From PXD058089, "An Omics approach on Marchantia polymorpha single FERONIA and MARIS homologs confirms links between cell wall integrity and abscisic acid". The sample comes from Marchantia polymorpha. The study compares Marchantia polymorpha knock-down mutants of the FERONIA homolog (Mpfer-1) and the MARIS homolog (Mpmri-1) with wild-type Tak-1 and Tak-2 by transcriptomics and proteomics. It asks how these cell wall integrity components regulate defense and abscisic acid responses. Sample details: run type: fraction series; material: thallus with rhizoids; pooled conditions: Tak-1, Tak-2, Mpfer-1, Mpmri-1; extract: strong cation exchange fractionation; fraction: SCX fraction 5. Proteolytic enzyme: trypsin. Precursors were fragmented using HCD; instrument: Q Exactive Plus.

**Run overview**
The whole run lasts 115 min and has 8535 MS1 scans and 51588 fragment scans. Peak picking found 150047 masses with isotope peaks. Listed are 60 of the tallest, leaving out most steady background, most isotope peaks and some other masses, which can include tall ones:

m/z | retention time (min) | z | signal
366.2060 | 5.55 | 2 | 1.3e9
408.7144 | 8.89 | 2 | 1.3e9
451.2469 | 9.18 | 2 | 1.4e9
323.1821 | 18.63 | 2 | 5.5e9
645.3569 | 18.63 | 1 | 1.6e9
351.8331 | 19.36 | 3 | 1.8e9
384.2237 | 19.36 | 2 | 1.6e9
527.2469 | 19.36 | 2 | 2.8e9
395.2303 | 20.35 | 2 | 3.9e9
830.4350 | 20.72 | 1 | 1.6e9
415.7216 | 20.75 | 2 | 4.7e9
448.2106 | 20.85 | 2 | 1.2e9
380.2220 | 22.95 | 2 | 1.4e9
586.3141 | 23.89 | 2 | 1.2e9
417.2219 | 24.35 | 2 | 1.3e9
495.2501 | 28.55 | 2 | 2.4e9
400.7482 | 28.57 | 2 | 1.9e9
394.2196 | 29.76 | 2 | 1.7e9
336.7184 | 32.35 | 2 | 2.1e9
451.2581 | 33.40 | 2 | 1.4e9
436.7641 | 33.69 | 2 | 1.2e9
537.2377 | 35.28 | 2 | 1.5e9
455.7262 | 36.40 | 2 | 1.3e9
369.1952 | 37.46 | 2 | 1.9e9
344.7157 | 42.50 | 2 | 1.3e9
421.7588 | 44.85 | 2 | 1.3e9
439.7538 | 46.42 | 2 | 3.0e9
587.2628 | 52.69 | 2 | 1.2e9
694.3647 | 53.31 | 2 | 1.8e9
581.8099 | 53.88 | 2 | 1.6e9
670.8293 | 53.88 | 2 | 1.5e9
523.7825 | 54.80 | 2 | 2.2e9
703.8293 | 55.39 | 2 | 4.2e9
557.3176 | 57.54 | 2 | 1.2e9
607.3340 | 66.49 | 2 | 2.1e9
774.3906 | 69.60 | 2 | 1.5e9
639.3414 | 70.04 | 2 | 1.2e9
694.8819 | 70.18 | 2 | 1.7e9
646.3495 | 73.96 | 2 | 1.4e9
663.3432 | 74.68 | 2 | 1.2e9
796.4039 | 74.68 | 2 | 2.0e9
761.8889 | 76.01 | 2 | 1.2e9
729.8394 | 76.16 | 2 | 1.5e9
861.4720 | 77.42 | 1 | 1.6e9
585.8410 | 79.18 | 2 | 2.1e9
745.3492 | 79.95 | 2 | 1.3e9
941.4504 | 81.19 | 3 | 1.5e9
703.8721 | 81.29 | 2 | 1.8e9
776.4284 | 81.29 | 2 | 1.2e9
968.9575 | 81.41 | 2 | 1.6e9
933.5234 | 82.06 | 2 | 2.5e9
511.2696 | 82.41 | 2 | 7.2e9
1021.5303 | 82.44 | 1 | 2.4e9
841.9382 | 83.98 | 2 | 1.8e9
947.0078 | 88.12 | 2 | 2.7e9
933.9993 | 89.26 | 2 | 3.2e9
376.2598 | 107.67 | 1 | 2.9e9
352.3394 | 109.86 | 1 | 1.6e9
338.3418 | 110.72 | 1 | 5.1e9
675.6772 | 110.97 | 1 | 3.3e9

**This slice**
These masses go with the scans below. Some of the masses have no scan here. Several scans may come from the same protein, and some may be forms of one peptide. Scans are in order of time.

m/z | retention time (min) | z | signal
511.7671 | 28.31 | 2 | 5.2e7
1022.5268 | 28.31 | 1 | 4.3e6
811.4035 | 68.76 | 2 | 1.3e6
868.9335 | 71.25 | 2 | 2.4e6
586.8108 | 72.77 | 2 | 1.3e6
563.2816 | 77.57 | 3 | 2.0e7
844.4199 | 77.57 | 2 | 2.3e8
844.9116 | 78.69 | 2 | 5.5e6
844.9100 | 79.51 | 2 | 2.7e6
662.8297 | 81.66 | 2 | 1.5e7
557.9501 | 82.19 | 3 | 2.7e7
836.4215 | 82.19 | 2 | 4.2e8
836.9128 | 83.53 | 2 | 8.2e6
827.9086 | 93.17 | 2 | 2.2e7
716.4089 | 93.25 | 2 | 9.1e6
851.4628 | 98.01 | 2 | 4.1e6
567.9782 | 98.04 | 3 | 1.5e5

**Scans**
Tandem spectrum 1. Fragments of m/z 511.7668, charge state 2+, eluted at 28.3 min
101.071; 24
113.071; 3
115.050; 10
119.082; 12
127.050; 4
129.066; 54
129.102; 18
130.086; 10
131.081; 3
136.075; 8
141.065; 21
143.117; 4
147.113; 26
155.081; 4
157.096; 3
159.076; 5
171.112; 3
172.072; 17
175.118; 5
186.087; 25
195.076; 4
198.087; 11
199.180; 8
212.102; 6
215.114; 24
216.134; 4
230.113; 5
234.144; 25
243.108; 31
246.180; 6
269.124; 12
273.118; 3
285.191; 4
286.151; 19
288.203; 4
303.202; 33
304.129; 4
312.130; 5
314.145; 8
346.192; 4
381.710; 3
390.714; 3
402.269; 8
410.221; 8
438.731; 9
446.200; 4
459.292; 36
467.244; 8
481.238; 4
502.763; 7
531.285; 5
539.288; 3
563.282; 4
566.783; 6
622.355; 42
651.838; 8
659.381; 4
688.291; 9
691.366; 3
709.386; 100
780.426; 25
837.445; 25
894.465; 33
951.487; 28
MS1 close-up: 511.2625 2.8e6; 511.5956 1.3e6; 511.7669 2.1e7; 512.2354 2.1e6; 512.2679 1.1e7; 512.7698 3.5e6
Fragment assignments:
147.113 → y1
246.180 → y2
303.202 → y3
402.269 → y4
459.292 → y5
622.355 → y6
709.386 → y7
780.426 → y8
390.714 → y8++
837.445 → y9
894.465 → y10
951.487 → y11
129.066 → b2
186.087 → b3
243.108 → b4
314.145 → b5
129.102 → y1-H2O
130.086 → y1-NH3
285.191 → y3-H2O
346.192 → y7-H2O++
381.710 → y8-H2O++
410.221 → y9-H2O++
438.731 → y10-H2O++
467.244 → y11-H2O++
101.071 → a2
215.114 → a4
286.151 → a5
502.763 → prec-H2O++
115.050 → internal GG
131.081 → internal AS-CO
141.065 → internal AS-H2O
157.096 → internal GV
159.076 → internal AS
172.072 → internal GGG
273.118 → internal GGAS
136.075 → immonium Y
Best match: AGGGASYGVGVK
Match confidence: high, 99%

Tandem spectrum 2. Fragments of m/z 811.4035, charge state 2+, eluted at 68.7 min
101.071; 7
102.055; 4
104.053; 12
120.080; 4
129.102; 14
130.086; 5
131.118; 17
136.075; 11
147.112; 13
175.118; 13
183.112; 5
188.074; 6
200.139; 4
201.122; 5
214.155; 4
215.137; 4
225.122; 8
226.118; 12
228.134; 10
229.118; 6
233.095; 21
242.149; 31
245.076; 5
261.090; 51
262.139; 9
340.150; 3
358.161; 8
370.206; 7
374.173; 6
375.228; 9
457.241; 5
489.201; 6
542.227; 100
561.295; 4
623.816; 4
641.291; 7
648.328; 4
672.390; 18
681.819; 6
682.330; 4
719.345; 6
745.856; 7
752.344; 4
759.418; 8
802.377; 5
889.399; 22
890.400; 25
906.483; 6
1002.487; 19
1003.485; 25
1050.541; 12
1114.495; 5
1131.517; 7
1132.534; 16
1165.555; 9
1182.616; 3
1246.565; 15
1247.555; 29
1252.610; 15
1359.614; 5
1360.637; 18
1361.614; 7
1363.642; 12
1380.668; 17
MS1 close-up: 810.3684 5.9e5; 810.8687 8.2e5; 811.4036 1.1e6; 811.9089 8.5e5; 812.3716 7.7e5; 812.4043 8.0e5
Fragment assignments:
147.112 → y1
262.139 → y2
375.228 → y3
672.390 → y6
759.418 → y7
906.483 → y8
1050.541 → y10
1165.555 → y11
1252.610 → y12
1380.668 → y13
242.149 → b2
370.206 → b3
457.241 → b4
129.102 → y1-H2O
130.086 → y1-NH3
1363.642 → y13-NH3
681.819 → y13-H2O++
682.330 → y13-NH3++
745.856 → y14-H2O++
225.122 → b2-NH3
214.155 → a2
101.071 → immonium Q
120.080 → immonium F
Best match: LQQSDGSFSPSLIDK
Match confidence: high, 99%

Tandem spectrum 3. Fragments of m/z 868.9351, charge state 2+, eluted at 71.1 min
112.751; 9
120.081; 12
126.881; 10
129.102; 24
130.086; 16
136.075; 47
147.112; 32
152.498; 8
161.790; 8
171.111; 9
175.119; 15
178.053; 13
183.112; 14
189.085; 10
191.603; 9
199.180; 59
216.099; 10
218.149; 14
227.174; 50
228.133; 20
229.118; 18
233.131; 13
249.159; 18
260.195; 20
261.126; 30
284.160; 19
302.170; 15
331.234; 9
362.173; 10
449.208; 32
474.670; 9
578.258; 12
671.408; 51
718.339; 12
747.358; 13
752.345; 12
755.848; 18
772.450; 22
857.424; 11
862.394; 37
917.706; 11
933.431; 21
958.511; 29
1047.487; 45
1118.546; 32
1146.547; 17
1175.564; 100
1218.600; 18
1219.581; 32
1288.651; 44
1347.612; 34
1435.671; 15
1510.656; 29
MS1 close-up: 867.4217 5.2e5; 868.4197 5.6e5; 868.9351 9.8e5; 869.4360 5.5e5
Fragment assignments:
147.112 → y1
260.195 → y2
671.408 → y6
772.450 → y7
958.511 → y9
1118.546 → y10
1175.564 → y11
1288.651 → y12
1435.671 → y13
718.339 → y13++
189.085 → b2
302.170 → b3
449.208 → b4
129.102 → y1-H2O
130.086 → y1-NH3
284.160 → b3-H2O
Best match: TSIM[Oxidation]LGC[Carbamidomethyl]GETPSQVIK
Match confidence: high, 98%

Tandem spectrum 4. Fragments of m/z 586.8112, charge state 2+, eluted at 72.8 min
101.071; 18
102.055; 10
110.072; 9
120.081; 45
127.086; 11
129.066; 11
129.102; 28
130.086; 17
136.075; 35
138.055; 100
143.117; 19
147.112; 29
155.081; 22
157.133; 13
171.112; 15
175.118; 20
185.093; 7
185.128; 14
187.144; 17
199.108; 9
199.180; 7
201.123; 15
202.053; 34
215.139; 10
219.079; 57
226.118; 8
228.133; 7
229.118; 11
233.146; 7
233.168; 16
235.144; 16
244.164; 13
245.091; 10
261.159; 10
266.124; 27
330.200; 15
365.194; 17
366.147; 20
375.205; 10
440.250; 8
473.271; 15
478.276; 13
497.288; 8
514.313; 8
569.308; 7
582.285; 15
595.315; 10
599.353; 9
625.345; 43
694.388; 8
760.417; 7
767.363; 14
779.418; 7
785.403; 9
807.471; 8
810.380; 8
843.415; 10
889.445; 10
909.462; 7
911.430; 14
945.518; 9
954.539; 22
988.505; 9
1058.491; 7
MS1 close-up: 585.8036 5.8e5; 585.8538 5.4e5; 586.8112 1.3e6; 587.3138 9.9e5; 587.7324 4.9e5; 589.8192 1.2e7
Fragment assignments:
233.146 → y2
330.200 → y3
595.315 → y5
694.388 → y6
807.471 → y7
954.539 → y8
219.079 → b2
366.147 → b3
843.415 → b7
215.139 → y2-H2O
440.250 → y4-H2O
155.081 → b2-CH4SO
779.418 → b7-CH4SO
365.194 → internal VHQ
478.276 → internal IVHQ
497.288 → internal FIVH
101.071 → immonium Q
110.072 → immonium H
120.081 → immonium F
Best match: AM[Oxidation]FIVHQPTL
Match confidence: high, 99%

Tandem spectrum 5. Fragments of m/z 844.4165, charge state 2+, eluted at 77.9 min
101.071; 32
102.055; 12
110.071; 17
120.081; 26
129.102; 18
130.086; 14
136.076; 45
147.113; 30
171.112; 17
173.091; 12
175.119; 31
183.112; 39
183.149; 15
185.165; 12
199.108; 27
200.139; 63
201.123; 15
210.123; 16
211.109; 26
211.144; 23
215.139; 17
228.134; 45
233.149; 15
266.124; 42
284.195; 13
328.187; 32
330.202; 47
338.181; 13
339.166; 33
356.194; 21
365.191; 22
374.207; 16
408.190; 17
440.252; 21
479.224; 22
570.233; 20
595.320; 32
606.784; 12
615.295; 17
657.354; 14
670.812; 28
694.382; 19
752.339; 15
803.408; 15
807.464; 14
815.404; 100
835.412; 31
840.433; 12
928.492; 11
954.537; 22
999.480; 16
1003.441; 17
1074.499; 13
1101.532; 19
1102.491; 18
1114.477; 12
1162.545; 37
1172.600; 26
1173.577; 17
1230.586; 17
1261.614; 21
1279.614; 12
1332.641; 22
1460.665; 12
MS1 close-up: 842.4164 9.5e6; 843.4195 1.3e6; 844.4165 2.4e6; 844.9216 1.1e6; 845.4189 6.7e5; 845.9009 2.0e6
Compared with scan 4, this peptide measures about 515.21 Da heavier. Shared peaks include scan 4's y2, y3, y5, y6, y7 and y8.
Fragment assignments:
233.149 → y2
330.202 → y3
595.320 → y5
694.382 → y6
807.464 → y7
954.537 → y8
1172.600 → y10
1332.641 → y11
228.134 → b2
356.194 → b3
1230.586 → b10
215.139 → y2-H2O
440.252 → y4-H2O
210.123 → b2-H2O
211.109 → b2-NH3
338.181 → b3-H2O
339.166 → b3-NH3
570.233 → b5-NH3
606.784 → b10-H2O++
670.812 → b11-H2O++
101.071 → a1
200.139 → a2
835.412 → prec-H2O++
171.112 → internal PT-CO
199.108 → internal PT
266.124 → internal HQ
365.191 → internal VHQ
110.071 → immonium H
120.081 → immonium F
Best match: QVQC[Carbamidomethyl]AM[Oxidation]FIVHQPTL
Match confidence: high, 99%

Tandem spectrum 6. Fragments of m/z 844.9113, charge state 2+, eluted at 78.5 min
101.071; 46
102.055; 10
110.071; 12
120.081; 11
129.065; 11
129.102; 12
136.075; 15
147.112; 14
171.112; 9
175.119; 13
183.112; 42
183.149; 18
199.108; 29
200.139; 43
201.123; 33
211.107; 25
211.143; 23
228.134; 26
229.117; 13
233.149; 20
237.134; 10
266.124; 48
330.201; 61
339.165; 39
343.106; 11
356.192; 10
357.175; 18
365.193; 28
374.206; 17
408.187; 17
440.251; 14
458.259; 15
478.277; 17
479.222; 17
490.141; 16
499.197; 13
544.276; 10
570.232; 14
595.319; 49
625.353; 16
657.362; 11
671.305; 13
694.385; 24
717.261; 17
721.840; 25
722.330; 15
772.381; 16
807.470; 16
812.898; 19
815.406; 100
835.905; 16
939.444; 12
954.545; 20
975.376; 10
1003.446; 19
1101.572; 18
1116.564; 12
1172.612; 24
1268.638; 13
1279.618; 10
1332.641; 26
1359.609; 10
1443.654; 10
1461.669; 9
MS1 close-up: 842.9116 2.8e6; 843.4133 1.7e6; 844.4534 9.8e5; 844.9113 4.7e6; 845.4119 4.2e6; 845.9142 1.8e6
Compared with scan 5, this peptide measures about 0.99 Da heavier. Recurring here: that scan's y2, y3, y5, y6, y7, y8, y10 and y11. Shifted by that mass: scan 5's b2 to 229.117, b3 to 357.175.
Fragment assignments:
233.149 → y2
330.201 → y3
458.259 → y4
595.319 → y5
694.385 → y6
807.470 → y7
954.545 → y8
1101.572 → y9
1172.612 → y10
1332.641 → y11
229.117 → b2
357.175 → b3
1359.609 → b11
440.251 → y4-H2O
1268.638 → y11-CH4SO
721.840 → y12-H2O++
211.107 → b2-H2O
339.165 → b3-H2O
499.197 → b4-H2O
570.232 → b5-H2O
717.261 → b6-H2O
671.305 → b11-H2O++
102.055 → a1
201.123 → a2
835.905 → prec-H2O++
171.112 → internal PT-CO
199.108 → internal PT
200.139 → internal VQ-CO
228.134 → internal VQ
237.134 → internal VH
266.124 → internal HQ
365.193 → internal VHQ
478.277 → internal IVHQ
101.071 → immonium Q
110.071 → immonium H
120.081 → immonium F
Best match: Q[Deamidated]VQC[Carbamidomethyl]AM[Oxidation]FIVHQPTL
Match confidence: fairly high, 95%
Alternatives: QVQ[Deamidated]C[Carbamidomethyl]AM[Oxidation]FIVHQPTL, very low, 5%
Localization is not certain.

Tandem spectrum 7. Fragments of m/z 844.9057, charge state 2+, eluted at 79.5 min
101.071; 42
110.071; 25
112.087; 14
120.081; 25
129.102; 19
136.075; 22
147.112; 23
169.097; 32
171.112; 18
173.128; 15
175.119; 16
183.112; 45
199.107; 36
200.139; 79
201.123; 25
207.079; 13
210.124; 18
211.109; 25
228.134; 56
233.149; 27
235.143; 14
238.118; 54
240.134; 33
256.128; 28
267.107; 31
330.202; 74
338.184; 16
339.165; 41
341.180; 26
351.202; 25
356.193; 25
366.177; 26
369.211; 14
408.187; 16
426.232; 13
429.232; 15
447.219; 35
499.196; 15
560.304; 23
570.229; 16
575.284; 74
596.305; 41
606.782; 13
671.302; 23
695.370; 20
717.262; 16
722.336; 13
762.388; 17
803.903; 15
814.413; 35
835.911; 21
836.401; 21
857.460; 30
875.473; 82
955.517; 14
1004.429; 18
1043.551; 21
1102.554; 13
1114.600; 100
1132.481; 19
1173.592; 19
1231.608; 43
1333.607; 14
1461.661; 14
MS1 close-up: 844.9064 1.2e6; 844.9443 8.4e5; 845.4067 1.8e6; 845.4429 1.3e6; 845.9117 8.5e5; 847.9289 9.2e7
Against scan 5, this peptide measures about 0.98 Da heavier. The peaks in common include that scan's b2, b3, y2 and y3. Moved by the same mass: scan 5's y5 to 596.305, y6 to 695.370, y8 to 955.517, y10 to 1173.592, y11 to 1333.607.
Fragment assignments:
233.149 → y2
330.202 → y3
596.305 → y5
695.370 → y6
955.517 → y8
1102.554 → y9
1173.592 → y10
1333.607 → y11
228.134 → b2
356.193 → b3
722.336 → y12-H2O++
210.124 → b2-H2O
211.109 → b2-NH3
338.184 → b3-H2O
339.165 → b3-NH3
499.196 → b4-NH3
570.229 → b5-NH3
717.262 → b6-NH3
606.782 → b10-H2O++
671.302 → b11-H2O++
101.071 → a1
200.139 → a2
835.911 → prec-H2O++
836.401 → prec-NH3++
171.112 → internal PT-CO
199.107 → internal PT
267.107 → internal HQ[Deamidated]
366.177 → internal VHQ[Deamidated]
110.071 → immonium H
120.081 → immonium F
Best match: QVQC[Carbamidomethyl]AM[Oxidation]FIVHQ[Deamidated]PTL
Match confidence: fairly high, 90%

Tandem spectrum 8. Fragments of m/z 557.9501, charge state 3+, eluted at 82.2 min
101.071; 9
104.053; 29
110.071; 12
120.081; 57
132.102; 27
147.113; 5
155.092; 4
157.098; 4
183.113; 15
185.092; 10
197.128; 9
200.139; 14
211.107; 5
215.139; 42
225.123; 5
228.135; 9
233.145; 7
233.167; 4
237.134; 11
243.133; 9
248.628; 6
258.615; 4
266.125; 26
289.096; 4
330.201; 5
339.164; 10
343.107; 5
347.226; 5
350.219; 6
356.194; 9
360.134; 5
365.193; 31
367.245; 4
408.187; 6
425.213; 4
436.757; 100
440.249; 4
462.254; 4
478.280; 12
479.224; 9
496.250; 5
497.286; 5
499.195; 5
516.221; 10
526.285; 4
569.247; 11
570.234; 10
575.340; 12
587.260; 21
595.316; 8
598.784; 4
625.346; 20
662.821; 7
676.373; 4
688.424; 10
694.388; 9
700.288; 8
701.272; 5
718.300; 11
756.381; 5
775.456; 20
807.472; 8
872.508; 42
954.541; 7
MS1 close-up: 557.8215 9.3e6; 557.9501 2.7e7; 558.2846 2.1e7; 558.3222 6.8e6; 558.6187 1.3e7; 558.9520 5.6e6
Compared with scan 5, the neutral mass is about 15.99 Da lighter. Shared peaks include scan 5's b2, b3, y3, y5, y6, y7 and y8.
Fragment assignments:
132.102 → y1
330.201 → y3
595.316 → y5
694.388 → y6
807.472 → y7
954.541 → y8
228.135 → b2
356.194 → b3
516.221 → b4
587.260 → b5
718.300 → b6
215.139 → y2-H2O
440.249 → y4-H2O
676.373 → y6-H2O
211.107 → b2-NH3
339.164 → b3-NH3
499.195 → b4-NH3
569.247 → b5-H2O
570.234 → b5-NH3
700.288 → b6-H2O
701.272 → b6-NH3
598.784 → b10-H2O++
662.821 → b11-H2O++
101.071 → a1
200.139 → a2
237.134 → internal VH
266.125 → internal HQ
289.096 → internal QC[Carbamidomethyl]
350.219 → internal IVH
360.134 → internal QC[Carbamidomethyl]A
365.193 → internal VHQ
478.280 → internal IVHQ
497.286 → internal FIVH
104.053 → immonium M
110.071 → immonium H
120.081 → immonium F
Best match: QVQC[Carbamidomethyl]AMFIVHQPTL
Match confidence: high, 99%
Probable second peptide in the scan: ELPSIIDSLK, 2+, precursor 557.82. Ions: y1 147.113, b2 243.133, y3 347.226, y4 462.254, y5 575.340, y6 688.424, y7 775.456, y8 872.508

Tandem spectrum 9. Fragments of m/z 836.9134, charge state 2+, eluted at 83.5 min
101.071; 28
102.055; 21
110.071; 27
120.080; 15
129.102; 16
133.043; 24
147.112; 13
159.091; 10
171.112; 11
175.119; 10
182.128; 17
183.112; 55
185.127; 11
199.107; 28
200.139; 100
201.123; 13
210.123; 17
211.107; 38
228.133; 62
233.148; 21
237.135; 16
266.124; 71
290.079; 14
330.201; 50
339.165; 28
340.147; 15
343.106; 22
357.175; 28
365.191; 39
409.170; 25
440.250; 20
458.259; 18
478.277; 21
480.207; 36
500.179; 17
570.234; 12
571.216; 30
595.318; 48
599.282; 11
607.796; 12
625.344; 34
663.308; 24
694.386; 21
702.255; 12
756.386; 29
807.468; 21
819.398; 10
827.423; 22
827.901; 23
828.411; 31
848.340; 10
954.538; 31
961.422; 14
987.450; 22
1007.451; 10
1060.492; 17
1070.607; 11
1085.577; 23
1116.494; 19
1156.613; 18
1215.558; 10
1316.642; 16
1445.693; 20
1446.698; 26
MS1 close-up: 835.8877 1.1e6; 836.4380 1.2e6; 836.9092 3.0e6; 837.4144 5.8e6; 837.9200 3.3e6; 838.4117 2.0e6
Relative to scan 8, this peptide measures about 0.98 Da heavier. The peaks in common include scan 8's b2, y3, y5, y6, y7 and y8. Moved by the same mass: scan 8's b3 to 357.175.
Fragment assignments:
233.148 → y2
330.201 → y3
458.259 → y4
595.318 → y5
694.386 → y6
807.468 → y7
954.538 → y8
1085.577 → y9
1156.613 → y10
1316.642 → y11
1445.693 → y12
228.133 → b2
357.175 → b3
1215.558 → b10
440.250 → y4-H2O
210.123 → b2-H2O
211.107 → b2-NH3
339.165 → b3-H2O
340.147 → b3-NH3
500.179 → b4-NH3
570.234 → b5-H2O
571.216 → b5-NH3
702.255 → b6-NH3
848.340 → b7-H2O
961.422 → b8-H2O
1060.492 → b9-H2O
599.282 → b10-H2O++
663.308 → b11-H2O++
101.071 → a1
200.139 → a2
827.901 → prec-H2O++
171.112 → internal PT-CO
199.107 → internal PT
237.135 → internal VH
266.124 → internal HQ
290.079 → internal Q[Deamidated]C[Carbamidomethyl]
365.191 → internal VHQ
478.277 → internal IVHQ
110.071 → immonium H
120.080 → immonium F
133.043 → immonium C(cam)
1446.698 → y12 13C
Best match: QVQ[Deamidated]C[Carbamidomethyl]AMFIVHQPTL
Match confidence: high, 99%

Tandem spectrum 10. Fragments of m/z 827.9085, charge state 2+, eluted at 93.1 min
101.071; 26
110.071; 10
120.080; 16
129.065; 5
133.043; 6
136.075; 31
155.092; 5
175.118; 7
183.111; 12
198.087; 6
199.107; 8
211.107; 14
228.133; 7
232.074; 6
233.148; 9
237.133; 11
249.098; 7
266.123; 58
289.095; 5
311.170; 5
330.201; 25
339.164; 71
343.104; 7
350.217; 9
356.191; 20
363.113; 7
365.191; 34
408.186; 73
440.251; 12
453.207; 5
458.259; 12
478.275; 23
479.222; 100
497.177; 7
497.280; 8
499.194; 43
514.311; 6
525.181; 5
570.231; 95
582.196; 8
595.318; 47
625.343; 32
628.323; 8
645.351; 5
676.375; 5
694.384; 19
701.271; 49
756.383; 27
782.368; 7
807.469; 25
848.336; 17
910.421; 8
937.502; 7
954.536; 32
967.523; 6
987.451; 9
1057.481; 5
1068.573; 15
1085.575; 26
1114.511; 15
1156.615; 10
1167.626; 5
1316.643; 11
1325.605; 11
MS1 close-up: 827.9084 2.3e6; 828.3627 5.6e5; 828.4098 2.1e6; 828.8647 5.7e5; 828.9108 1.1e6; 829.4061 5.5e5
Relative to scan 8, this peptide measures about 17.03 Da lighter. Shared peaks include that scan's y3, y5, y6, y7 and y8. Moved by the same mass: that scan's b2 to 211.107, b3 to 339.164, b4 to 499.194, b5 to 570.231, b6 to 701.271.
Fragment assignments:
233.148 → y2
330.201 → y3
458.259 → y4
595.318 → y5
694.384 → y6
807.469 → y7
954.536 → y8
1085.575 → y9
1156.615 → y10
1316.643 → y11
211.107 → b2
339.164 → b3
499.194 → b4
570.231 → b5
701.271 → b6
848.336 → b7
1325.605 → b11
440.251 → y4-H2O
676.375 → y6-H2O
937.502 → y8-NH3
183.111 → a2
311.170 → a3
199.107 → internal PT
228.133 → internal VQ
237.133 → internal VH
266.123 → internal HQ
289.095 → internal QC[Carbamidomethyl]
350.217 → internal IVH
363.113 → internal C[Carbamidomethyl]AM
365.191 → internal VHQ
478.275 → internal IVHQ
101.071 → immonium Q
110.071 → immonium H
120.080 → immonium F
133.043 → immonium C(cam)
Best match: [Gln->pyro-Glu]-QVQC[Carbamidomethyl]AMFIVHQPTL
Match confidence: high, 99%
Probable second peptide in the scan: C[Carbamidomethyl]AFYGFQDTLYDR, 2+, precursor 828.36. Ions: y1 175.118, b2 232.074, y3 453.207, y6 782.368, y7 910.421, y9 1114.511

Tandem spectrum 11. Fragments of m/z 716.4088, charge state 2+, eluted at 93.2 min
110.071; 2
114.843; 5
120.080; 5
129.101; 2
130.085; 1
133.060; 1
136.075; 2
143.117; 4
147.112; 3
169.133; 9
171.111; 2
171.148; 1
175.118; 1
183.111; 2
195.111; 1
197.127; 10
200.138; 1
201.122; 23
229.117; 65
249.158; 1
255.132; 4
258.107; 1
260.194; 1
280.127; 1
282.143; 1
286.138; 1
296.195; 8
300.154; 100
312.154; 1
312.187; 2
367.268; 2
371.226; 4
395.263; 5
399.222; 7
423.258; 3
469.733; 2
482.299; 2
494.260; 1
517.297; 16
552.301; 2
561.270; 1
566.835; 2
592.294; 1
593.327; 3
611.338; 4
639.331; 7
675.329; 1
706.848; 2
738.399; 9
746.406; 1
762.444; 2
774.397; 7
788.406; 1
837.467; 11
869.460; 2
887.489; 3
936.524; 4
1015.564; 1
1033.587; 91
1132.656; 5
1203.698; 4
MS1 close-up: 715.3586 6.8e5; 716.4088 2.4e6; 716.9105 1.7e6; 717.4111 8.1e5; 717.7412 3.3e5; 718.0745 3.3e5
Fragment assignments:
147.112 → y1
260.194 → y2
423.258 → y3
552.301 → y4
639.331 → y5
738.399 → y6
837.467 → y7
1033.587 → y9
517.297 → y9++
1132.656 → y10
566.835 → y10++
1203.698 → y11
229.117 → b2
300.154 → b3
399.222 → b4
129.101 → y1-H2O
130.085 → y1-NH3
282.143 → b3-H2O
201.122 → a2
371.226 → a4
143.117 → internal AV-CO
169.133 → internal VP-CO
171.111 → internal AV
197.127 → internal VP
296.195 → internal VPV
395.263 → internal VPVV
611.338 → internal PVVVSE
136.075 → immonium Y
Best match: DLAVPVVVSEYLK
Match confidence: high, 99%

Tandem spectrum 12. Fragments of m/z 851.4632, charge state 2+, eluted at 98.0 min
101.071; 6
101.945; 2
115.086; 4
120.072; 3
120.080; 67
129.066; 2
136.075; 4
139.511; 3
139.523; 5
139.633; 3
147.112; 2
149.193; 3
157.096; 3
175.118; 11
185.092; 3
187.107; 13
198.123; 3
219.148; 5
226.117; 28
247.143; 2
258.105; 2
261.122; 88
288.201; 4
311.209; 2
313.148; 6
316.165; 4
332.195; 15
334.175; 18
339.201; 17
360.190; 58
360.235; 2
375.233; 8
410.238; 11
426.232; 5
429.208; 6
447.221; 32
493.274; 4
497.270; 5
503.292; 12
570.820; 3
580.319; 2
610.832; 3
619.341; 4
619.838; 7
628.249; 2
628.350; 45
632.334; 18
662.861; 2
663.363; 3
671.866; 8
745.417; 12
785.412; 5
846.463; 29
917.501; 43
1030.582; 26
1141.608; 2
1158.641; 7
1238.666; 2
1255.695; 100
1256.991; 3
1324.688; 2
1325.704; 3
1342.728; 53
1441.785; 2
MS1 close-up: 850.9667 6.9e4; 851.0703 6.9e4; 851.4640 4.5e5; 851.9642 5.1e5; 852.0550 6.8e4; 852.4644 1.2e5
Fragment assignments:
175.118 → y1
288.201 → y2
375.233 → y3
503.292 → y4
632.334 → y5
745.417 → y6
846.463 → y7
917.501 → y8
1030.582 → y9
1158.641 → y10
1255.695 → y11
628.350 → y11++
1342.728 → y12
671.866 → y12++
1441.785 → y13
261.122 → b2
360.190 → b3
447.221 → b4
785.412 → b7
1141.608 → y10-NH3
570.820 → y10-H2O++
1238.666 → y11-NH3
619.341 → y11-H2O++
619.838 → y11-NH3++
1325.704 → y12-NH3
662.861 → y12-H2O++
429.208 → b4-H2O
332.195 → a3
157.096 → internal SP-CO
185.092 → internal SP
187.107 → internal VS
198.123 → internal PQ-CO
219.148 → internal FV-CO
226.117 → internal PQ
247.143 → internal FV
258.105 → internal EQ
313.148 → internal SPQ
316.165 → internal FVS-H2O
334.175 → internal FVS
339.201 → internal PQL
410.238 → internal PQLA
426.232 → internal SPQL
101.071 → immonium Q
120.080 → immonium F
663.363 → y12-H2O++ 13C
Best match: [Acetyl]-AFVSPQLATLEQSLR
Match confidence: high, 99%

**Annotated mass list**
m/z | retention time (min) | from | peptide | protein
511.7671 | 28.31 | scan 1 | AGGGASYGVGVK | Uncharacterized protein (A0A2R6X2K1)
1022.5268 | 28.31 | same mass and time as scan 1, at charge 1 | AGGGASYGVGVK | Uncharacterized protein (A0A2R6X2K1)
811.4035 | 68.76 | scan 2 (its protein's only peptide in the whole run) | LQQSDGSFSPSLIDK | Geranylgeranyl transferase type-1 subunit beta (A0AAF6BLK5) (rests on one peptide)
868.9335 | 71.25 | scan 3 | TSIM[Oxidation]LGC[Carbamidomethyl]GETPSQVIK | Lipoyl synthase, mitochondrial (A0A2R6XIR1)
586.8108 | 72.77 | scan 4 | AM[Oxidation]FIVHQPTL | RBCS
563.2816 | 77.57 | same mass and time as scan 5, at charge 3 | QVQC[Carbamidomethyl]AM[Oxidation]FIVHQPTL | RBCS
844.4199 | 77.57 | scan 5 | QVQC[Carbamidomethyl]AM[Oxidation]FIVHQPTL | RBCS
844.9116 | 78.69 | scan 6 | Q[Deamidated]VQC[Carbamidomethyl]AM[Oxidation]FIVHQPTL (site uncertain) | RBCS
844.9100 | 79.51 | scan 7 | QVQC[Carbamidomethyl]AM[Oxidation]FIVHQ[Deamidated]PTL | RBCS
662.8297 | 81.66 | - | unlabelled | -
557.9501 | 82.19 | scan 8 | QVQC[Carbamidomethyl]AMFIVHQPTL | RBCS
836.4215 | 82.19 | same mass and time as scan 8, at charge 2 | QVQC[Carbamidomethyl]AMFIVHQPTL | RBCS
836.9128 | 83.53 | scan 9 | QVQ[Deamidated]C[Carbamidomethyl]AMFIVHQPTL | RBCS
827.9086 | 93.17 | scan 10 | [Gln->pyro-Glu]-QVQC[Carbamidomethyl]AMFIVHQPTL | RBCS
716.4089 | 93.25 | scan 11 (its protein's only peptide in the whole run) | DLAVPVVVSEYLK | AB hydrolase-1 domain-containing protein (A0A176VJW5) (rests on one peptide)
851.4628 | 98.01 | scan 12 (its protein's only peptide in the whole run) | [Acetyl]-AFVSPQLATLEQSLR | RAB6-interacting golgin (A0AAF6BTI6) (rests on one peptide)
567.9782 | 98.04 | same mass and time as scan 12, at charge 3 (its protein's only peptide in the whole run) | [Acetyl]-AFVSPQLATLEQSLR | RAB6-interacting golgin (A0AAF6BTI6) (rests on one peptide)

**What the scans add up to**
- Scans 4, 5, 6, 7, 8, 9 and 10: 2 peptides of Ribulose bisphosphate carboxylase small subunit, chloroplastic (RBCS, A0A176W791). These scans cover residues 168-181 of its 181 residues.